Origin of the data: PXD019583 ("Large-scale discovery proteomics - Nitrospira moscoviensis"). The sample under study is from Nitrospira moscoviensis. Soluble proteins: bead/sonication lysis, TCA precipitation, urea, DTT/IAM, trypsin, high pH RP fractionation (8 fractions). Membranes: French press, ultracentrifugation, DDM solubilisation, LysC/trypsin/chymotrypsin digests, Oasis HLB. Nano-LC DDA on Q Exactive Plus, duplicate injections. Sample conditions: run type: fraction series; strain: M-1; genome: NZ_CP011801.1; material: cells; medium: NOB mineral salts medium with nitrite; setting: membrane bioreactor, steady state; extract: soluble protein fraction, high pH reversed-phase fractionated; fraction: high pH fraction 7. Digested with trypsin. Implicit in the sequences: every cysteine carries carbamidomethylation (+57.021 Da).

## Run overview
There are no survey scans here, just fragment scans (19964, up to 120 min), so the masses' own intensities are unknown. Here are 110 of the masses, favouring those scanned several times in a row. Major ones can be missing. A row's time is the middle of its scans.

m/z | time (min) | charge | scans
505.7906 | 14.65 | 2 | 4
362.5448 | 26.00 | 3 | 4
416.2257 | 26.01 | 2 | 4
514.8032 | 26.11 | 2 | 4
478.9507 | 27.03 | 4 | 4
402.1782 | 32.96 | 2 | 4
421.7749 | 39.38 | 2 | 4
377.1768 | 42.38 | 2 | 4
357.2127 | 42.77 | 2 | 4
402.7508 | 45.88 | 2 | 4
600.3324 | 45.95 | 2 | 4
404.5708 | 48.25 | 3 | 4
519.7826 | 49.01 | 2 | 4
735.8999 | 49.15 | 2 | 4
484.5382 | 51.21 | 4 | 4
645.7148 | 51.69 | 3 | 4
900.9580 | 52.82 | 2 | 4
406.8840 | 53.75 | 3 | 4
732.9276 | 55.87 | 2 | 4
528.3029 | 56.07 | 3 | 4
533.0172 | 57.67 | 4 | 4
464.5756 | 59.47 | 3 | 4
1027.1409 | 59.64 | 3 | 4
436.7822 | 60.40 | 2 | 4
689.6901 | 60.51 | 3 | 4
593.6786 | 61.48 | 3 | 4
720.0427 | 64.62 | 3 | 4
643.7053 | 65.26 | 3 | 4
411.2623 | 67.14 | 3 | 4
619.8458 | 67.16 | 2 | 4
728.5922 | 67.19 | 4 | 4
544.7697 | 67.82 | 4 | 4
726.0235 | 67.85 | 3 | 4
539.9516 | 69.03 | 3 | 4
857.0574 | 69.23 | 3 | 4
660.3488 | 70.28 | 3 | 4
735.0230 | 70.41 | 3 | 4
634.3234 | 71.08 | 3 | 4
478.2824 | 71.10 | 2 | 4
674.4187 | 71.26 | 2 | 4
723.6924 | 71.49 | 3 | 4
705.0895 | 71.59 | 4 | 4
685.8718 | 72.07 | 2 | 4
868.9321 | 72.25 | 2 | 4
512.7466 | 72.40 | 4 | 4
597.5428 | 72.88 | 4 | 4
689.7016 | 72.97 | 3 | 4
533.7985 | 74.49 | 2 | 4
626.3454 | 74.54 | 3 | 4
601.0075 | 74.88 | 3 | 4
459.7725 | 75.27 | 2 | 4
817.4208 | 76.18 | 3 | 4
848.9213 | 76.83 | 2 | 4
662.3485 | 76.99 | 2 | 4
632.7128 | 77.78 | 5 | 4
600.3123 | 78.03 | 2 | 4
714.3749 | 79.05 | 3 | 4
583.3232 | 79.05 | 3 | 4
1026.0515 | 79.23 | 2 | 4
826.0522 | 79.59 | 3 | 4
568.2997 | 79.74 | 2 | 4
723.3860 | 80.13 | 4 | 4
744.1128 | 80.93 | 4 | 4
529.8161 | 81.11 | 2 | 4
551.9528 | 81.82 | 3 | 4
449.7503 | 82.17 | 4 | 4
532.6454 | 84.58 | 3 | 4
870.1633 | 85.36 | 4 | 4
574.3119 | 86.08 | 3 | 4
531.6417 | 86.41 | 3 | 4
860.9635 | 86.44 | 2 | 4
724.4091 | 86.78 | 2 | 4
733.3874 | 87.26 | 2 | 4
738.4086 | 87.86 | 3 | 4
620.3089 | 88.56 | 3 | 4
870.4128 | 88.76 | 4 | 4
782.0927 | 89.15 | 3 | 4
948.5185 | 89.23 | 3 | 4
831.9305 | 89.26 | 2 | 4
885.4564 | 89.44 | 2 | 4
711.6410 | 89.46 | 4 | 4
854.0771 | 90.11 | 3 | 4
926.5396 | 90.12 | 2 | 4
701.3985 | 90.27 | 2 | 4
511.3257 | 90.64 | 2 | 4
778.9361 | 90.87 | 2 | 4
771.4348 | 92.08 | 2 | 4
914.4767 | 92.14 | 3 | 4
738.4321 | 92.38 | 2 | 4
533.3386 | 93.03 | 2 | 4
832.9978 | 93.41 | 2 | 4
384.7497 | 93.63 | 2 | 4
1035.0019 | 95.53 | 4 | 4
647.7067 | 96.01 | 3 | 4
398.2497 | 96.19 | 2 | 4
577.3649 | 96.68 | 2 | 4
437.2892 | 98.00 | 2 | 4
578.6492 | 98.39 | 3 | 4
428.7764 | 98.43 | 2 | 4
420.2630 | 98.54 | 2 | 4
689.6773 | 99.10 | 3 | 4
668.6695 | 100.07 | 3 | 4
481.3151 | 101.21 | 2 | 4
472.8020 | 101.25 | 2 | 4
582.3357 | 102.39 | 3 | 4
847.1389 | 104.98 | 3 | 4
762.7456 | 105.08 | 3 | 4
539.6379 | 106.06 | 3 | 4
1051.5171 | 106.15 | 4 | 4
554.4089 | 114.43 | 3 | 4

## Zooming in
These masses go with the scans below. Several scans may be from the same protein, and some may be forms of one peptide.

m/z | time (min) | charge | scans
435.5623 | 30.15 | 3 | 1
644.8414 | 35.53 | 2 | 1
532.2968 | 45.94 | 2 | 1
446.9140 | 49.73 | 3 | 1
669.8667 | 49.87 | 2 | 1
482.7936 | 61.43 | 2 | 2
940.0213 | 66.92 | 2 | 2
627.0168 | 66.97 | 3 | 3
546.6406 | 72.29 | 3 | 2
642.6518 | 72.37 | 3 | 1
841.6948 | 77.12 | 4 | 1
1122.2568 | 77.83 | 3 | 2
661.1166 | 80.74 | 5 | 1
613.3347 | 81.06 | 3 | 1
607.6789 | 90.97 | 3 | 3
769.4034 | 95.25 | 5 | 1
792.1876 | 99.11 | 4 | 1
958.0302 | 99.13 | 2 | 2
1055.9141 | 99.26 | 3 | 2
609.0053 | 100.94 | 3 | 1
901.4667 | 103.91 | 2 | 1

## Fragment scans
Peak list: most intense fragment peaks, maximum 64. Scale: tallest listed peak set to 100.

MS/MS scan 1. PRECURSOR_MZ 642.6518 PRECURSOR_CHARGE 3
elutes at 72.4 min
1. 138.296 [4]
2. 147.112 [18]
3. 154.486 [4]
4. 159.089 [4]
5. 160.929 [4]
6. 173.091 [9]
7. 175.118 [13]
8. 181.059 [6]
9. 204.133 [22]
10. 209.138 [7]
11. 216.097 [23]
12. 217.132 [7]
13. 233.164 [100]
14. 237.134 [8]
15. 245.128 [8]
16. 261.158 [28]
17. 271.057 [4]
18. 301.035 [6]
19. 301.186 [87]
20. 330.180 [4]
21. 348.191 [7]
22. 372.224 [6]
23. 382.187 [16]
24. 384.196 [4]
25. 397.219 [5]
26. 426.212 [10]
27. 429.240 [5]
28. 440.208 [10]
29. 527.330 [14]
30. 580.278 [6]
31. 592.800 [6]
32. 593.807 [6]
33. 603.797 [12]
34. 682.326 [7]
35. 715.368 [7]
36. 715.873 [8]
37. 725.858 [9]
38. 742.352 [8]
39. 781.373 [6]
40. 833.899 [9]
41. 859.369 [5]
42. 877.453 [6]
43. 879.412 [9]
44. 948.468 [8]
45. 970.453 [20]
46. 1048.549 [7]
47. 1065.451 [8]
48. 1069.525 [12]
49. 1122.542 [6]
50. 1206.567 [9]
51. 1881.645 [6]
Proposed sequence: unknown

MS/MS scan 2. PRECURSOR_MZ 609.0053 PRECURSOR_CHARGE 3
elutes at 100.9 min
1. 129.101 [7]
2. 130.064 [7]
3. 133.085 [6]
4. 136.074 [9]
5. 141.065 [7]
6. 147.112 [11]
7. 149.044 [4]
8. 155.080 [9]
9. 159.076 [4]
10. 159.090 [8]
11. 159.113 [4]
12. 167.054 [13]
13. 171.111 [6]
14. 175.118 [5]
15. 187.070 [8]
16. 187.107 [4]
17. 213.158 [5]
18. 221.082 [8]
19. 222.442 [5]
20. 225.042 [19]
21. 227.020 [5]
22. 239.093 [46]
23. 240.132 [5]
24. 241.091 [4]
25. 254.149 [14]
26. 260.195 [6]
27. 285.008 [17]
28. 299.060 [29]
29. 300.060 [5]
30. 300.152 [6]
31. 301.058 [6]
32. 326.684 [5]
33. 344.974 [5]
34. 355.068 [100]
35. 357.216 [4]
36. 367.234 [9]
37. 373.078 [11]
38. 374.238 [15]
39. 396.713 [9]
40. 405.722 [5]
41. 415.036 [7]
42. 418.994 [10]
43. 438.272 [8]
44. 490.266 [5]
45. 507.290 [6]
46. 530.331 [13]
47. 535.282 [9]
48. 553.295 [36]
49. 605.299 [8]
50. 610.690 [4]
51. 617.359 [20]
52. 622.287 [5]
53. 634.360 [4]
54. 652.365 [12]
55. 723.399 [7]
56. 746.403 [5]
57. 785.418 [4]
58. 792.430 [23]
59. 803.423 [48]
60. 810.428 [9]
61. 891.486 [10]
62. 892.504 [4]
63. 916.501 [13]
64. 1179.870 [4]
Proposed sequence: PGVLADVASVLGESGVNIK
Estimated probability: 99%
Ion assignments:
* 129.101 = y1-H2O
* 147.112 = y1
* 155.080 = b2
* 254.149 = b3
* 260.195 = y2
* 300.152 = int(LAD)
* 357.216 = y3-NH3
* 367.234 = b4
* 374.238 = y3
* 438.272 = b5
* 530.331 = y5
* 535.282 = b6-H2O
* 553.295 = b6
* 617.359 = y6
* 634.360 = b7-H2O
* 652.365 = b7
* 723.399 = b8
* 746.403 = y7
* 785.418 = y8-H2O
* 792.430 = b9-H2O
* 803.423 = y8
* 810.428 = b9
* 891.486 = b10-H2O
* 916.501 = y9

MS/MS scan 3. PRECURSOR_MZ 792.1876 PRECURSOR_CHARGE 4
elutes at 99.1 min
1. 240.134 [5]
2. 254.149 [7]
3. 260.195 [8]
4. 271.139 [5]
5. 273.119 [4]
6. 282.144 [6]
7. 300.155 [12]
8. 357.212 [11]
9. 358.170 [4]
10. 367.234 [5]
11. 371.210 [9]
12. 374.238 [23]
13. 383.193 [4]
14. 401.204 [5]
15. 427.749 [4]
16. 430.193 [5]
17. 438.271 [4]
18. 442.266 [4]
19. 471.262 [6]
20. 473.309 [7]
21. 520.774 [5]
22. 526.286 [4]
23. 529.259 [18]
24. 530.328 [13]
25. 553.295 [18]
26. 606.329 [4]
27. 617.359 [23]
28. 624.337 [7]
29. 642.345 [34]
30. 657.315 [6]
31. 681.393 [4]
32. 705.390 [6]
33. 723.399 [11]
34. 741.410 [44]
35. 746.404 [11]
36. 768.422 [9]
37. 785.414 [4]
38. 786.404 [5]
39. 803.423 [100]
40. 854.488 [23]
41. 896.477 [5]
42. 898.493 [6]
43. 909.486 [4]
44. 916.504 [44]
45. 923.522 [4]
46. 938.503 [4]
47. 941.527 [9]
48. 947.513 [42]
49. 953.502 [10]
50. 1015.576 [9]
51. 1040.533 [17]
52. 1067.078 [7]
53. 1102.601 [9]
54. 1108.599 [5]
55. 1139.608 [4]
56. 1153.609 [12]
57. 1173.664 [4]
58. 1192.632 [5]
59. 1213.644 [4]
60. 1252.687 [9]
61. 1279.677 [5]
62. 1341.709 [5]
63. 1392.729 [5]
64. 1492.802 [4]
Relative to scan 2, the neutral mass is about 1340.73 Da heavier. Recurring here: that scan's y2, y3, y5, y6, y7, y8 and y9.
Proposed sequence: PTTTQLVISGQSKPGVLADVASVLGESGVNIK
Estimated probability: 99%
Ion assignments:
* 254.149 = int(PGV)
* 260.195 = y2
* 271.139 = int(GVN)
* 273.119 = int(SGQ)
* 282.144 = b3-H2O
* 300.155 = b3
* 357.212 = y3-NH3
* 358.170 = int(SGVN)
* 367.234 = int(PGVL)
* 374.238 = y3
* 383.193 = b4-H2O
* 401.204 = b4
* 438.271 = int(PGVLA)
* 442.266 = int(TQLV)
* 473.309 = y4
* 529.259 = b5
* 530.328 = y5
* 553.295 = int(PGVLAD)
* 617.359 = y6
* 624.337 = b6-H2O
* 642.345 = b6
* 723.399 = y22^3+
* 741.410 = b7
* 746.404 = y7
* 785.414 = y8-H2O
* 786.404 = y8-NH3
* 803.423 = y8
* 854.488 = b8
* 898.493 = y9-H2O
* 916.504 = y9
* 923.522 = b9-H2O
* 938.503 = b19-H2O^2+
* 941.527 = b9
* 947.513 = b19^2+
* 1015.576 = y10
* 1067.078 = b22-H2O^2+
* 1102.601 = y11
* 1108.599 = b11-H2O
* 1213.644 = b12

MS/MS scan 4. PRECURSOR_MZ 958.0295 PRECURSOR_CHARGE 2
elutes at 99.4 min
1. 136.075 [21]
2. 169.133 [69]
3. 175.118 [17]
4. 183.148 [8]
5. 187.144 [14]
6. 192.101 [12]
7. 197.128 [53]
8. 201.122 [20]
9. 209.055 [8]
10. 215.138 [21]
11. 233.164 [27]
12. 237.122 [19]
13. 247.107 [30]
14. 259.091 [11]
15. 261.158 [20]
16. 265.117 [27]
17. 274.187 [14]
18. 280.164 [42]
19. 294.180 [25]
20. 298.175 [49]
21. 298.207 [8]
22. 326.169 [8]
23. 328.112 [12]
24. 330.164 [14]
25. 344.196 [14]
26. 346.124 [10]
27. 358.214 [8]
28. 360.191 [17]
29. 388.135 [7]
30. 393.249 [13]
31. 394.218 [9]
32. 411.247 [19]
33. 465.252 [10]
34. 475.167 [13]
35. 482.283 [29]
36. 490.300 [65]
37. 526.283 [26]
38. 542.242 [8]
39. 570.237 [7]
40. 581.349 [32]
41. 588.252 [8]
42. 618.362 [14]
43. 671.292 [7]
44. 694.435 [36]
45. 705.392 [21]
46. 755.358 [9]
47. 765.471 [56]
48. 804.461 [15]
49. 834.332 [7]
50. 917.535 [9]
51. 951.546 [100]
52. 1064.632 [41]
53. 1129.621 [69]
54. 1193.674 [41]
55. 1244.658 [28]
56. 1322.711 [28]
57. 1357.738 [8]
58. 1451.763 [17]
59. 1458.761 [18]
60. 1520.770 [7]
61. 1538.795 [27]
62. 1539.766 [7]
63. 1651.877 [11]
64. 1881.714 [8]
Proposed sequence: FLPVTIDPDIVSGAPVFK
Estimated probability: 99%
Ion assignments:
* 233.164 = a2
* 261.158 = b2
* 280.164 = int(PVT-H2O)
* 294.180 = y2
* 298.175 = int(PVT)
* 326.169 = int(IDP)
* 328.112 = int(DPD)
* 330.164 = int(TID)
* 344.196 = int(PVF)
* 358.214 = b3
* 393.249 = y3
* 490.300 = y4
* 526.283 = int(PVTID)
* 618.362 = y6
* 705.392 = y7
* 804.461 = y8
* 917.535 = y9
* 1129.621 = y11
* 1244.658 = y12
* 1357.738 = y13
* 1458.761 = y14
Probably co-isolated: YTLSEEEIWAIVAHVR, charge 2, m/z 958.49; its peaks: y1 175.118, b2 265.117, y2 274.187, y3 411.247, y4 482.283, y5 581.349, y6 694.435, y7 765.471, y8 951.546, y9 1064.632, y10 1193.674, y11 1322.711, y12 1451.763, y13 1538.795, y14 1651.877

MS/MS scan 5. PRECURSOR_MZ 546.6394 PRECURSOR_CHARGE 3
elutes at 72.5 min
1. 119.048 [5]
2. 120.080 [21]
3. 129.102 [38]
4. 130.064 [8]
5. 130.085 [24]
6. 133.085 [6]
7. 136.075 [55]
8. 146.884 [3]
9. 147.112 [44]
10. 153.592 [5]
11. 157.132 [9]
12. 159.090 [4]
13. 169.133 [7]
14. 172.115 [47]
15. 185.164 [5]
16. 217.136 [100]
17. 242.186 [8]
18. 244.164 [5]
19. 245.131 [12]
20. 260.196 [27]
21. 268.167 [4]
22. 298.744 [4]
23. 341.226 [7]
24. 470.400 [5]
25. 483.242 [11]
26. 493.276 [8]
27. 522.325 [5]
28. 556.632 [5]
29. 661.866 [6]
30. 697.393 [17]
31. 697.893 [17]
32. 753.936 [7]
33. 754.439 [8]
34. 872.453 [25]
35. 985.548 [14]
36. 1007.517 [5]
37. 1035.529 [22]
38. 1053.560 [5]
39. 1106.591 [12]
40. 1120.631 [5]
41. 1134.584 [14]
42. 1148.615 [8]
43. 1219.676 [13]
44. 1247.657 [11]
Proposed sequence: MLALRPTFGEYVLK
Estimated probability: 99%
Ion assignments:
* 120.080 = immonium F
* 129.102 = y1-H2O
* 130.085 = y1-NH3
* 136.075 = immonium Y
* 147.112 = y1
* 217.136 = a2
* 242.186 = y2-H2O
* 245.131 = b2
* 260.196 = y2
* 341.226 = int(ALR)
* 522.325 = y4
* 697.393 = y12^2+
* 697.893 = y12^2+ 13C
* 753.936 = y13^2+
* 754.439 = y13^2+ 13C
* 1053.560 = y9

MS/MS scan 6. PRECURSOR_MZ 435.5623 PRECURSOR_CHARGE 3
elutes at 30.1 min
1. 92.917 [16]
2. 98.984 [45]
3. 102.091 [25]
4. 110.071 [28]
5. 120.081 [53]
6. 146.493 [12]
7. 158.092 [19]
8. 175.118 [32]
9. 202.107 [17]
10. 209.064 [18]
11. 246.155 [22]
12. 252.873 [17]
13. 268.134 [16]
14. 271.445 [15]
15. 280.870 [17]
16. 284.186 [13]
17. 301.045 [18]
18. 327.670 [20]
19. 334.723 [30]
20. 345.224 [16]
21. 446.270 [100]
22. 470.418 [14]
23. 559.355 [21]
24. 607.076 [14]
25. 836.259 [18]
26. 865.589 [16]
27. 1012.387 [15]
Proposed sequence: M[+15.9949]VAHSGFITVAR
Estimated probability: 90%
Ion assignments:
* 110.071 = immonium H
* 120.081 = immonium F
* 158.092 = y1-NH3
* 175.118 = y1
* 246.155 = y2
* 345.224 = y3
* 446.270 = y4
* 559.355 = y5

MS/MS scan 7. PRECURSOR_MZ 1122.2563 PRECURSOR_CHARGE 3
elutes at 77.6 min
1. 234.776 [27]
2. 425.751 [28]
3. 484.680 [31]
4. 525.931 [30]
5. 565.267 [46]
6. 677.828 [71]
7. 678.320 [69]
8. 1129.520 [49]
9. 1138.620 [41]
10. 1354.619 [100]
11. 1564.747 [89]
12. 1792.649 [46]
Proposed sequence: LDIQSQPGLGTHIVVQIPLPGAPHESSTSAASR isolated at M+1
Estimated probability: 60%
Other candidates: another sequence or form (40%)
Ion assignments:
* 565.267 = y11^2+
* 677.828 = y14^2+
* 1129.520 = y11
* 1354.619 = y14
* 1564.747 = y16

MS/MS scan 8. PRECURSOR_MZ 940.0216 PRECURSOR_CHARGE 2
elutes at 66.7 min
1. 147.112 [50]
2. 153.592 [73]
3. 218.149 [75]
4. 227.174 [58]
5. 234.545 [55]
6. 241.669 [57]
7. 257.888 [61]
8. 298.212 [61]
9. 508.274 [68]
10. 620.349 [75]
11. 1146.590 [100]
Proposed sequence: LLAANHLTPAIFEAAQAK
Estimated probability: 90%
Ion assignments:
* 147.112 = y1
* 218.149 = y2
* 227.174 = b2
* 298.212 = b3
* 620.349 = b6

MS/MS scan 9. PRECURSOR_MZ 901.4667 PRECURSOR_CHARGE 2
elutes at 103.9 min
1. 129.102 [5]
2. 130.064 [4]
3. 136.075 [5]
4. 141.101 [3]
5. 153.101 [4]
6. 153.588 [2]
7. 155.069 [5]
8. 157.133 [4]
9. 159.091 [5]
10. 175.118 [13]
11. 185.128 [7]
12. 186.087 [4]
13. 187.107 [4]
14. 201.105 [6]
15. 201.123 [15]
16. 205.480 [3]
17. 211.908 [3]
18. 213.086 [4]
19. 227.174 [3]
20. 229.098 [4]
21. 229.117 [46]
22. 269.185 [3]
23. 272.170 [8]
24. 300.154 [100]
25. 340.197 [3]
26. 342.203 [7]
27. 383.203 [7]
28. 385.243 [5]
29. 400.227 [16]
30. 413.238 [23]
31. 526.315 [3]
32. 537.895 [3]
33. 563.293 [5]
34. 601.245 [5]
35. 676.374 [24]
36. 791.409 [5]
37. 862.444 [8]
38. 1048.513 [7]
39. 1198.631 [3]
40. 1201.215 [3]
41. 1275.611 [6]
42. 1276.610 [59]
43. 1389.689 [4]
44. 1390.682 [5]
Proposed sequence: DLALIPMWADIYPGAR
Estimated probability: 99%
Ion assignments:
* 136.075 = immonium Y
* 157.133 = int(LA-CO)
* 159.091 = immonium W
* 175.118 = y1
* 185.128 = int(LA)
* 201.105 = int(PM-CO)
* 201.123 = a2
* 227.174 = int(LI)
* 229.098 = int(PM)
* 229.117 = b2
* 300.154 = b3
* 383.203 = y4-NH3
* 385.243 = a4
* 400.227 = y4
* 413.238 = b4
* 526.315 = b5
* 563.293 = y5
* 601.245 = int(PMWAD)
* 676.374 = y6
* 791.409 = y7
* 862.444 = y8
* 1048.513 = y9
* 1276.610 = y11
* 1389.689 = y12
* 1390.682 = y12 13C

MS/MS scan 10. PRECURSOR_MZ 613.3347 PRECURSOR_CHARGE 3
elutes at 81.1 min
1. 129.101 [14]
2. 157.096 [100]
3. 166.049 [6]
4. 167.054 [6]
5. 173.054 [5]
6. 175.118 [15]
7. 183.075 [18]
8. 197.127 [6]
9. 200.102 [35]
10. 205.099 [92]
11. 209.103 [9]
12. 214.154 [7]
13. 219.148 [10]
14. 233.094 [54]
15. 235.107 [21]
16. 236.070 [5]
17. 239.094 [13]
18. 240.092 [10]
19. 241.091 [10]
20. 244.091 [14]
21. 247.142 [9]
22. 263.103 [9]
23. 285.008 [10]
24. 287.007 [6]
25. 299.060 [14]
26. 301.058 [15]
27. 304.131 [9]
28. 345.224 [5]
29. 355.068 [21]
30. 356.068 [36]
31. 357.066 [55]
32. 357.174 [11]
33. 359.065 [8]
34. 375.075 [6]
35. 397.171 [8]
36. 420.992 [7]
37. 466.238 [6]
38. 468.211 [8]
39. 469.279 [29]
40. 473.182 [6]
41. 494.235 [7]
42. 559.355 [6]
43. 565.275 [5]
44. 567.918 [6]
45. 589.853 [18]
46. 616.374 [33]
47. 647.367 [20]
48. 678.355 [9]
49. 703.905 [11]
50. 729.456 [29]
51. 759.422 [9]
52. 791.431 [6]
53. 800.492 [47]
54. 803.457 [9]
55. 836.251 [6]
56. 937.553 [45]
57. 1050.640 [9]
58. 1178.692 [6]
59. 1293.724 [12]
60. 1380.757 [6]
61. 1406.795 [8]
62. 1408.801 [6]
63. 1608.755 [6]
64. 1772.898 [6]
Proposed sequence: TMAQLN[+0.9840]GAIHALGLTLGR
Estimated probability: 99%
Ion assignments:
* 173.054 = int(N[+0.9840]G)
* 175.118 = y1
* 200.102 = int(AQ)
* 205.099 = a2
* 209.103 = int(HA)
* 233.094 = b2
* 244.091 = int(N[+0.9840]GA)
* 304.131 = b3
* 345.224 = y3
* 357.174 = int(QLN[+0.9840])
* 469.279 = y9^2+
* 559.355 = y5
* 589.853 = y12^2+
* 616.374 = y6
* 647.367 = y13^2+
* 703.905 = y14^2+
* 729.456 = y7
* 759.422 = y15-NH3^2+
* 800.492 = y8
* 803.457 = y16^2+
* 937.553 = y9
* 1050.640 = y10
* 1178.692 = y12
* 1293.724 = y13
* 1406.795 = y14

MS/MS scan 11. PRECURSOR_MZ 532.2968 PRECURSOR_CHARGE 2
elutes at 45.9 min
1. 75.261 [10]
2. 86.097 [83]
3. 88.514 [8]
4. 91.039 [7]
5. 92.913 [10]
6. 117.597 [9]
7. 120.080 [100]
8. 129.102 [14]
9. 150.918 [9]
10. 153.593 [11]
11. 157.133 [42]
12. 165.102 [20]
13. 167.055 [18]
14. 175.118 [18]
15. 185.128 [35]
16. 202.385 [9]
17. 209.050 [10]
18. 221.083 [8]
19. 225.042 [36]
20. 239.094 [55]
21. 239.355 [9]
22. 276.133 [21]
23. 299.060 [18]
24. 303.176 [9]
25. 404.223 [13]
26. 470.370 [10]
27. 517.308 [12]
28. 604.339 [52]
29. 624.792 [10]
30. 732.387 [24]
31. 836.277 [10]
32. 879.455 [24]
Proposed sequence: LAFQSLTQR
Estimated probability: 99%
Ion assignments:
* 86.097 = immonium L/I
* 120.080 = immonium F
* 157.133 = a2
* 175.118 = y1
* 185.128 = b2
* 276.133 = int(FQ)
* 303.176 = y2
* 404.223 = y3
* 517.308 = y4
* 604.339 = y5
* 732.387 = y6
* 879.455 = y7

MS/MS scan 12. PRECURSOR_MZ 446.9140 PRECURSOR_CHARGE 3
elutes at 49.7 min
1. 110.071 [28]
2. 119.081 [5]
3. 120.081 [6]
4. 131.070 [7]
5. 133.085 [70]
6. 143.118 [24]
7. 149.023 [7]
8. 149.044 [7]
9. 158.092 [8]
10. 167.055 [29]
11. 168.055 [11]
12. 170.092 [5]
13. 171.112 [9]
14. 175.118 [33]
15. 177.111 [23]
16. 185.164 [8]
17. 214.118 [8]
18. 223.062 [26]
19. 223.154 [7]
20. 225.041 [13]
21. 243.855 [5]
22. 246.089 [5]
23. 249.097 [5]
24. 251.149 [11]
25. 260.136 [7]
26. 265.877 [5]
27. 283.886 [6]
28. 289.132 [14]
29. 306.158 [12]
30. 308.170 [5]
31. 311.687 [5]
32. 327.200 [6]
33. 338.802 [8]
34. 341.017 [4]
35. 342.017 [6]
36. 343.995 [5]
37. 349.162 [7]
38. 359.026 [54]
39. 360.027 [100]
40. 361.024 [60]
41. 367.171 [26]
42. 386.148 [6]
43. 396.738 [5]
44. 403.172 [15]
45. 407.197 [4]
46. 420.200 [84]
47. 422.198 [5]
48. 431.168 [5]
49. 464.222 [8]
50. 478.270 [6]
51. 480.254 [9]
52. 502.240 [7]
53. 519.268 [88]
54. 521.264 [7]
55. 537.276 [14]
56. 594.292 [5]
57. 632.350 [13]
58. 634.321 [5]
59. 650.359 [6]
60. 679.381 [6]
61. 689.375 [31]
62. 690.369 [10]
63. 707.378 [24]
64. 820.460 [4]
Proposed sequence: TQHLGLGLVNMR
Estimated probability: 99%
Ion assignments:
* 110.071 = immonium H
* 143.118 = int(LG-CO)
* 158.092 = y1-NH3
* 171.112 = int(LG)
* 175.118 = y1
* 214.118 = int(VN)
* 223.154 = int(HL-CO)
* 246.089 = int(NM)
* 251.149 = int(HL)
* 260.136 = y4^2+
* 289.132 = y2-NH3
* 306.158 = y2
* 308.170 = y5-NH3^2+
* 327.200 = int(LVN)
* 349.162 = b3-H2O
* 367.171 = b3
* 403.172 = y3-NH3
* 420.200 = y3
* 478.270 = y9-NH3^2+
* 480.254 = b4
* 502.240 = y4-NH3
* 519.268 = y4
* 537.276 = b5
* 632.350 = y5
* 650.359 = b6
* 679.381 = a7
* 689.375 = y6
* 707.378 = b7
* 820.460 = b8

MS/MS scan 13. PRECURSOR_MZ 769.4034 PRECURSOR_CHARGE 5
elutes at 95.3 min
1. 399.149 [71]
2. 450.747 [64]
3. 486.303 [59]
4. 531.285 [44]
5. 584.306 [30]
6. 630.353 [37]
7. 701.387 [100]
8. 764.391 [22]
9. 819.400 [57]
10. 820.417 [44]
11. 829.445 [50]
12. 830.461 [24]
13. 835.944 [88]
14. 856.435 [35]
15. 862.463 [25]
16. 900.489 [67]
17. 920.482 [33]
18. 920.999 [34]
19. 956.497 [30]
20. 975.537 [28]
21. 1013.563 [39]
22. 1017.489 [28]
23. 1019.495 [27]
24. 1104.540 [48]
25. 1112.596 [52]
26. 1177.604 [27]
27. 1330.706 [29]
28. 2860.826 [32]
Proposed sequence: RGSITSVQAIYVPADDLTDPAPATAFAHLDATTVLSR isolated at M+2
Estimated probability: 90%
Ion assignments:
* 399.149 = int(PADD)
* 450.747 = b9^2+
* 584.306 = b6-H2O
* 701.387 = b7
* 829.445 = b8
* 835.944 = y16^2+
* 862.463 = y8
* 900.489 = b9
* 975.537 = y9
* 1013.563 = b10
* 1019.495 = y20-NH3^2+
* 1112.596 = y10
* 1330.706 = y12

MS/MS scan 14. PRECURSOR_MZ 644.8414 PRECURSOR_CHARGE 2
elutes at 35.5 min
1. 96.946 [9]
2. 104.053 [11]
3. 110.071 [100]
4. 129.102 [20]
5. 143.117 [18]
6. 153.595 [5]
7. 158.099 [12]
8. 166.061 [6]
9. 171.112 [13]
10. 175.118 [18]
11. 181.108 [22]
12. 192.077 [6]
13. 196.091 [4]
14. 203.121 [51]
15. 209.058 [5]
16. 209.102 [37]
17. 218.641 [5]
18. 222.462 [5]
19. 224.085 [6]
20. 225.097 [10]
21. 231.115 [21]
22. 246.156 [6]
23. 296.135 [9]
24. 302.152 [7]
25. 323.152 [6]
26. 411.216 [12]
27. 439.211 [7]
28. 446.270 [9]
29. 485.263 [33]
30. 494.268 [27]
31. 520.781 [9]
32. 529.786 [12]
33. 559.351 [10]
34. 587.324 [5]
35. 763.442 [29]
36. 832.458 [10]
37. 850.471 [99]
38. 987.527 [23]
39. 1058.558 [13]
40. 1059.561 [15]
Compared with scan 6, this peptide measures about 16.00 Da lighter. Shared peaks include that scan's y1, y2, y4 and y5.
Proposed sequence: MVAHSGFITVAR
Estimated probability: 99%
Ion assignments:
* 104.053 = immonium M
* 110.071 = immonium H
* 143.117 = int(VA-CO)
* 171.112 = int(VA)
* 175.118 = y1
* 181.108 = int(AH-CO)
* 203.121 = a2
* 209.102 = int(AH)
* 225.097 = int(HS)
* 231.115 = b2
* 246.156 = y2
* 296.135 = int(AHS)
* 302.152 = b3
* 411.216 = a4
* 439.211 = b4
* 446.270 = y4
* 485.263 = y9-H2O^2+
* 494.268 = y9^2+
* 520.781 = y10-H2O^2+
* 529.786 = y10^2+
* 559.351 = y5
* 763.442 = y7
* 832.458 = y8-H2O
* 850.471 = y8
* 987.527 = y9
* 1058.558 = y10
* 1059.561 = y10 13C

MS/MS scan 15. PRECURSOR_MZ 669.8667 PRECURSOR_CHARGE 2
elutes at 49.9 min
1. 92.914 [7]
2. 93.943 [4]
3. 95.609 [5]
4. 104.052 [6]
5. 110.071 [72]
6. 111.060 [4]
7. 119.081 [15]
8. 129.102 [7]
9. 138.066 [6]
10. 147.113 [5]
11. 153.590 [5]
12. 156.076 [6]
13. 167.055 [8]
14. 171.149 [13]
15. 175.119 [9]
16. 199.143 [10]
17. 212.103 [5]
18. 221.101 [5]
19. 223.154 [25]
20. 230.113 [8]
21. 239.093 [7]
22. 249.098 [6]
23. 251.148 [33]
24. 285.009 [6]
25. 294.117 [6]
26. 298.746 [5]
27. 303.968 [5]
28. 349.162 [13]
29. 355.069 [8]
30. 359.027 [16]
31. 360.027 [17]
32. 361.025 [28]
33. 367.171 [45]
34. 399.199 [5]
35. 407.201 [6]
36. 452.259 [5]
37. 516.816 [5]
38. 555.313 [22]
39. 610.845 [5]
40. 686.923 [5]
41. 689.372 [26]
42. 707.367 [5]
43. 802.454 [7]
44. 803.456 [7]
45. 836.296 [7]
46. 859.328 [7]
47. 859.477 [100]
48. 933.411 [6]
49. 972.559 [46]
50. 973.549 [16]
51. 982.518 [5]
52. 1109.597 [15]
Same neutral mass as scan 12, in a different charge state and at about the same time. The peaks in common include scan 12's b3, y1 and y6.
Proposed sequence: TQHLGLGLVNMR
Estimated probability: 99%
Ion assignments:
* 104.052 = immonium M
* 110.071 = immonium H
* 175.119 = y1
* 212.103 = b2-H2O
* 223.154 = int(HL-CO)
* 230.113 = b2
* 251.148 = int(HL)
* 349.162 = b3-H2O
* 367.171 = b3
* 555.313 = y10^2+
* 689.372 = y6
* 802.454 = y7
* 859.477 = y8
* 972.559 = y9

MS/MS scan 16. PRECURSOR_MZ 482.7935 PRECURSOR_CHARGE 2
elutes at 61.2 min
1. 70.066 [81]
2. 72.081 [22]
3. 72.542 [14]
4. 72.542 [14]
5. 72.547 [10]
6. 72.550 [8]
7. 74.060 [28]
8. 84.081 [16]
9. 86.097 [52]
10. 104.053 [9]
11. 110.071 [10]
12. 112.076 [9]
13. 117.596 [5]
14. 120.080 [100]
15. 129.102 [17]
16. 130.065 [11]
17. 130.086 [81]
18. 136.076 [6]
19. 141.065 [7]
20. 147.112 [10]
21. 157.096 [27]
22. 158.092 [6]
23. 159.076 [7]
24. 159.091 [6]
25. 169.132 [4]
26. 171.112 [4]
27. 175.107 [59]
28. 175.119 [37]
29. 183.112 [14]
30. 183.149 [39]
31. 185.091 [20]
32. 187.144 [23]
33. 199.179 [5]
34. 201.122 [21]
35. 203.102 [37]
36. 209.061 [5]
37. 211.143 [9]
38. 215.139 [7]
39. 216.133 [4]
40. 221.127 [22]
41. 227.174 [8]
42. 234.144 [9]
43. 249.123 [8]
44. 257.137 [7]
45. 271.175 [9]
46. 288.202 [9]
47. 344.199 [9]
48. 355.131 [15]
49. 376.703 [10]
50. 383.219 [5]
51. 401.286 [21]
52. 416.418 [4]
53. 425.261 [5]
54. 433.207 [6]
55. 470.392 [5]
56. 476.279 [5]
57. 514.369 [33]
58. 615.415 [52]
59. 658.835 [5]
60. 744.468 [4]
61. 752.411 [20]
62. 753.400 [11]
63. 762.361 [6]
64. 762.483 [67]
Proposed sequence: TTFTLILR
Estimated probability: 99%
Ion assignments:
* 74.060 = a1
* 86.097 = immonium L/I
* 120.080 = immonium F
* 158.092 = y1-NH3
* 175.107 = a2
* 175.119 = y1
* 185.091 = b2-H2O
* 187.144 = int(TL-CO)
* 199.179 = int(LI-CO)
* 203.102 = b2
* 215.139 = int(TL)
* 221.127 = int(TF-CO)
* 227.174 = int(LI)
* 249.123 = int(TF)
* 271.175 = y2-NH3
* 288.202 = y2
* 401.286 = y3
* 433.207 = b4-H2O
* 514.369 = y4
* 615.415 = y5
* 744.468 = y6-H2O
* 762.483 = y6

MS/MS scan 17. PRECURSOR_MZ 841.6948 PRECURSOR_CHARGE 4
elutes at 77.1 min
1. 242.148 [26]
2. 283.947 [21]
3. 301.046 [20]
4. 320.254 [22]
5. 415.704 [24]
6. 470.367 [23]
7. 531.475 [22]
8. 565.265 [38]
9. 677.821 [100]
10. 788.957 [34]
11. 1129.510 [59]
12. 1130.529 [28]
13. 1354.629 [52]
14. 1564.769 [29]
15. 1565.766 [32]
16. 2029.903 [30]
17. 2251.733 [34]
Proposed sequence: LDIQSQPGLGTHIVVQIPLPGAPHESSTSAASR
Estimated probability: 60%
Other candidates: another sequence or form (40%)
Ion assignments:
* 242.148 = int(IQ)
* 565.265 = y11^2+
* 677.821 = y14^2+
* 1129.510 = y11
* 1354.629 = y14
* 1564.769 = y16
* 1565.766 = y16 13C

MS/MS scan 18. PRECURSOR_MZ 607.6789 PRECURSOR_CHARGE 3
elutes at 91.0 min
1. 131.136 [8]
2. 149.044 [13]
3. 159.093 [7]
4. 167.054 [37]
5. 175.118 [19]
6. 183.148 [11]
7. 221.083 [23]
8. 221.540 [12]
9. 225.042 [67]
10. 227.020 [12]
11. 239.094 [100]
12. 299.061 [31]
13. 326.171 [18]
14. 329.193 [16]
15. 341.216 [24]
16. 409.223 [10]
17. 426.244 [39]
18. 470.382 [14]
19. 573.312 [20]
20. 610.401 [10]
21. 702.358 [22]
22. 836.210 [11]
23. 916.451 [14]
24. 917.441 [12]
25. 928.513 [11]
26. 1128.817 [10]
Proposed sequence: VIQVIGPVVDVEFPPGR
Estimated probability: 99%
Ion assignments:
* 175.118 = y1
* 329.193 = y3
* 341.216 = b3
* 409.223 = y4-NH3
* 426.244 = y4
* 573.312 = y5
* 610.401 = b6
* 702.358 = y6
* 916.451 = y8

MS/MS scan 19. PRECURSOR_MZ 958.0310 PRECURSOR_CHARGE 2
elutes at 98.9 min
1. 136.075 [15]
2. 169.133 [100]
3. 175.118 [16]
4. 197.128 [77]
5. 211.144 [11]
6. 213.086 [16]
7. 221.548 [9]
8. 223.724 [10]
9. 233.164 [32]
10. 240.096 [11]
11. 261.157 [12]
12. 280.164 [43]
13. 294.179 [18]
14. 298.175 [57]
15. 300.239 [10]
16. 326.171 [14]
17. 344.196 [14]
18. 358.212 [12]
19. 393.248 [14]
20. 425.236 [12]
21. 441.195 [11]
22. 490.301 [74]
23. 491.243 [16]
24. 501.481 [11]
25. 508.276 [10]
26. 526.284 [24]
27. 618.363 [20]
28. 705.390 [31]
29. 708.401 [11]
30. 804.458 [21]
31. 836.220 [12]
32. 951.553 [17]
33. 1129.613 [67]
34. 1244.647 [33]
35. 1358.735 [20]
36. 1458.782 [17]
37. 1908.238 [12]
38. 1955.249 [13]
Same precursor as scan 4 and at about the same time. Shared peaks include that scan's y3, y4, y6, y7, y8, y11, y12 and y14.
Proposed sequence: FLPVTIDPDIVSGAPVFK
Estimated probability: 99%
Ion assignments:
* 233.164 = a2
* 261.157 = b2
* 280.164 = int(PVT-H2O)
* 294.179 = y2
* 298.175 = int(PVT)
* 326.171 = int(IDP)
* 344.196 = int(PVF)
* 358.212 = b3
* 393.248 = y3
* 425.236 = int(PDIV)
* 441.195 = int(IDPD)
* 490.301 = y4
* 508.276 = y10-NH3^2+
* 526.284 = int(PVTID)
* 618.363 = y6
* 705.390 = y7
* 804.458 = y8
* 1129.613 = y11
* 1244.647 = y12
* 1458.782 = y14

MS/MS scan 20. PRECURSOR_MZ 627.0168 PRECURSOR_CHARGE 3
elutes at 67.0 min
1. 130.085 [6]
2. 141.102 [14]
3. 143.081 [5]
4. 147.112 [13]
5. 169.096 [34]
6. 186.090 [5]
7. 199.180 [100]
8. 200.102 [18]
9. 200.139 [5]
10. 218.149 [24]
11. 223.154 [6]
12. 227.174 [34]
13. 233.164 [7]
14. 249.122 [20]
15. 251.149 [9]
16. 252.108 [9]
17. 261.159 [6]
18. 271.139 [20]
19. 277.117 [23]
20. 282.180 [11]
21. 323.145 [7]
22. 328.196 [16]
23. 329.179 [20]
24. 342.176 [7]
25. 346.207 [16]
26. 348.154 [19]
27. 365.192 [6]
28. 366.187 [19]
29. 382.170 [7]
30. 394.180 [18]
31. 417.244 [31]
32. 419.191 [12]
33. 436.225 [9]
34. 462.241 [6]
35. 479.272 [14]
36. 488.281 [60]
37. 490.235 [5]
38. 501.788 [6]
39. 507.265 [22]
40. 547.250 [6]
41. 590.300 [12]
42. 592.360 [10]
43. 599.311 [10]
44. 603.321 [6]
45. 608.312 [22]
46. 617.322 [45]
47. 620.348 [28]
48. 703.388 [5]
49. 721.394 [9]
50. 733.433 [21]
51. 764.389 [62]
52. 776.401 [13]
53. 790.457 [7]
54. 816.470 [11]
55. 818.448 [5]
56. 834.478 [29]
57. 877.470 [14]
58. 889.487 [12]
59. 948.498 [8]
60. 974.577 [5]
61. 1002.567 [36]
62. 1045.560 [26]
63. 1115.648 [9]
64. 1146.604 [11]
The same neutral mass as scan 8, at another charge and at about the same time. Shared peaks include scan 8's b2, b6, y1 and y2.
Proposed sequence: LLAANHLTPAIFEAAQAK
Estimated probability: 99%
Ion assignments:
* 130.085 = y1-NH3
* 141.102 = int(PA-CO)
* 143.081 = int(AA)
* 147.112 = y1
* 169.096 = int(PA)
* 199.180 = a2
* 200.102 = int(AQ)
* 200.139 = y2-H2O
* 218.149 = y2
* 223.154 = int(HL-CO)
* 227.174 = b2
* 233.164 = int(IF-CO)
* 249.122 = int(FE-CO)
* 251.149 = int(HL)
* 252.108 = int(NH)
* 261.159 = int(IF)
* 271.139 = int(AAQ)
* 277.117 = int(FE)
* 282.180 = int(PAI)
* 323.145 = int(ANH)
* 328.196 = y3-H2O
* 329.179 = y3-NH3
* 342.176 = int(AAQA)
* 346.207 = y3
* 348.154 = int(FEA)
* 365.192 = int(NHL)
* 394.180 = int(AANH)
* 417.244 = y4
* 419.191 = int(FEAA)
* 436.225 = int(ANHL)
* 488.281 = y5
* 501.788 = b10^2+
* 599.311 = y6-H2O
* 603.321 = b6-NH3
* 617.322 = y6
* 620.348 = b6
* 733.433 = b7
* 764.389 = y7
* 816.470 = b8-H2O
* 834.478 = b8
* 877.470 = y8
* 974.577 = a10
* 1002.567 = b10
* 1045.560 = y10
* 1115.648 = b11
* 1146.604 = y11

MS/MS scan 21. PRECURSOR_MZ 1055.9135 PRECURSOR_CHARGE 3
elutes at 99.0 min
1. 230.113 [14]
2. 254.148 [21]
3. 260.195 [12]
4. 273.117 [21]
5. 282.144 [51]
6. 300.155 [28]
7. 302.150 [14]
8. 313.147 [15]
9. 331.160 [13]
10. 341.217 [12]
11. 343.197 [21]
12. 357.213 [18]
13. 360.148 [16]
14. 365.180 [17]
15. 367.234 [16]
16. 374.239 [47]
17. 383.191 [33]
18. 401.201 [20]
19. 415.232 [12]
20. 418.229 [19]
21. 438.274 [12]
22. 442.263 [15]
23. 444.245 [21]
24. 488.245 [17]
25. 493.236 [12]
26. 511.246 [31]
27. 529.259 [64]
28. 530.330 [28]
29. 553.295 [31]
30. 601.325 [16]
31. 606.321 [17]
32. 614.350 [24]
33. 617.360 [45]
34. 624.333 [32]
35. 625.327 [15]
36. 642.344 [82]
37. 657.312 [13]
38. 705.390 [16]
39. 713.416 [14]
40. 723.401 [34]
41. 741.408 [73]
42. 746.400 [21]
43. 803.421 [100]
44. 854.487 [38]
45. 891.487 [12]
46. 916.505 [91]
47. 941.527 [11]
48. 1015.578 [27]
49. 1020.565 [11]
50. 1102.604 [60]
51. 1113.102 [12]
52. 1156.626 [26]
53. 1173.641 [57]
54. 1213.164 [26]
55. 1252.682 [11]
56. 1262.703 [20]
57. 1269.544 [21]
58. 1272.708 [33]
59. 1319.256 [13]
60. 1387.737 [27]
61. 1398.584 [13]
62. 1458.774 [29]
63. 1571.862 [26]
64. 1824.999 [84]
Same neutral mass as scan 3, at another charge and at about the same time. Shared peaks include scan 3's y3, y5, y6, y7, y8, y9, y10 and y11.
Proposed sequence: PTTTQLVISGQSKPGVLADVASVLGESGVNIK
Estimated probability: 99%
Ion assignments:
* 230.113 = int(TQ)
* 254.148 = int(PGV)
* 260.195 = y2
* 273.117 = int(SGQ)
* 282.144 = b3-H2O
* 300.155 = b3
* 313.147 = int(TTQ-H2O)
* 331.160 = int(TTQ)
* 341.217 = int(QLV)
* 343.197 = int(TQL)
* 357.213 = y3-NH3
* 360.148 = int(SGQS)
* 367.234 = int(PGVL)
* 374.239 = y3
* 383.191 = b4-H2O
* 401.201 = b4
* 442.263 = int(TQLV)
* 444.245 = int(TTQL)
* 511.246 = b5-H2O
* 529.259 = b5
* 530.330 = y5
* 553.295 = int(PGVLAD)
* 614.350 = a6
* 617.360 = y6
* 624.333 = b6-H2O
* 642.344 = b6
* 713.416 = a7
* 723.401 = b7-H2O
* 741.408 = b7
* 746.400 = y7
* 803.421 = y8
* 854.487 = b8
* 916.505 = y9
* 941.527 = b9
* 1015.578 = y10
* 1020.565 = y21^2+
* 1102.604 = y11
* 1113.102 = y23^2+
* 1156.626 = y24^2+
* 1173.641 = y12
* 1213.164 = y25^2+
* 1262.703 = y26^2+
* 1272.708 = y13
* 1387.737 = y14
* 1458.774 = y15
* 1571.862 = y16
* 1824.999 = y19

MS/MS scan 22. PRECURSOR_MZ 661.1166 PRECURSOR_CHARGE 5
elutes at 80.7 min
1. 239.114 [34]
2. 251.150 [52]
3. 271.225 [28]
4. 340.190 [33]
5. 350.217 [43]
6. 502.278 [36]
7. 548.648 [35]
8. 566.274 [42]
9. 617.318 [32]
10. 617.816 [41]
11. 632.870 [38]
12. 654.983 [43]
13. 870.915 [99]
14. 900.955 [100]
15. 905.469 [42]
Proposed sequence: no peptide assigned

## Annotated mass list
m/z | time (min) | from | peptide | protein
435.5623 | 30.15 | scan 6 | M[+15.9949]VAHSGFITVAR | trmI
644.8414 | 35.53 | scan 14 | MVAHSGFITVAR | trmI
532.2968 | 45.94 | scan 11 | LAFQSLTQR | Oxygen sensor histidine kinase NreB (A0A0K2GHM4)
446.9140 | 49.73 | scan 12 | TQHLGLGLVNMR | Oxygen sensor histidine kinase NreB (A0A0K2GHM4)
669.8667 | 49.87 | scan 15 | TQHLGLGLVNMR | Oxygen sensor histidine kinase NreB (A0A0K2GHM4)
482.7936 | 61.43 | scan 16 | TTFTLILR | Oxygen sensor histidine kinase NreB (A0A0K2GHM4)
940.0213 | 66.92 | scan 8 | LLAANHLTPAIFEAAQAK | Putative Peptidyl-prolyl cis-trans isomerase D (A0A0K2G8J9)
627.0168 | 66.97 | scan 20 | LLAANHLTPAIFEAAQAK | Putative Peptidyl-prolyl cis-trans isomerase D (A0A0K2G8J9)
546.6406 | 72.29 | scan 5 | MLALRPTFGEYVLK | trmI
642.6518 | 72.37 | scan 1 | not assigned | -
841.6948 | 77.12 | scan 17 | LDIQSQPGLGTHIVVQIPLPGAPHESSTSAASR (uncertain) | Oxygen sensor histidine kinase NreB (A0A0K2GHM4), if the peptide is right
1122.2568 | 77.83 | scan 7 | LDIQSQPGLGTHIVVQIPLPGAPHESSTSAASR isolated at M+1 (uncertain) | Oxygen sensor histidine kinase NreB (A0A0K2GHM4), if the peptide is right
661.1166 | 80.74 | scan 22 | not assigned | -
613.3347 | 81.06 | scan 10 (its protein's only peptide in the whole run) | TMAQLN[+0.9840]GAIHALGLTLGR | Putative Aldo-keto reductase (A0A0K2GDJ8) (rests on one peptide)
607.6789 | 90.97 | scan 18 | VIQVIGPVVDVEFPPGR | atpD
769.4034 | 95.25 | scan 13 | RGSITSVQAIYVPADDLTDPAPATAFAHLDATTVLSR isolated at M+2 | atpD
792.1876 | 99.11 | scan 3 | PTTTQLVISGQSKPGVLADVASVLGESGVNIK | ACT domain-containing protein (A0A0K2GCP3)
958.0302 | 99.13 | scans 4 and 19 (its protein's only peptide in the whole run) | FLPVTIDPDIVSGAPVFK | DUF433 domain-containing protein (A0A0K2GGN7) (rests on one peptide)
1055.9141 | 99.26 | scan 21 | PTTTQLVISGQSKPGVLADVASVLGESGVNIK | ACT domain-containing protein (A0A0K2GCP3)
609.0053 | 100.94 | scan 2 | PGVLADVASVLGESGVNIK | ACT domain-containing protein (A0A0K2GCP3)
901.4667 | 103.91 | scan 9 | DLALIPMWADIYPGAR | trmI

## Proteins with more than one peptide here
- Scans 2, 3 and 21: 2 peptides of ACT domain-containing protein (NITMOv2_2302, A0A0K2GCP3). These scans cover residues 2-33 of its 136 residues.
- Scans 5, 6, 9 and 14: 3 peptides of tRNA (adenine(58)-N(1))-methyltransferase TrmI (trmI, A0A0K2G779). These scans cover residues 59-72, 84-99 and 247-258 of its 292 residues.
- Scans 11, 12, 15 and 16: 3 peptides of Oxygen sensor histidine kinase NreB (NITMOv2_4037, A0A0K2GHM4). These scans cover residues 259-266, 331-339 and 451-462 of its 504 residues. Scans 7 and 17 may belong here too.
- Scans 13 and 18: 2 peptides of ATP synthase subunit beta (atpD, A0A0K2G7Z8). These scans cover residues 6-22 and 304-340 of its 480 residues.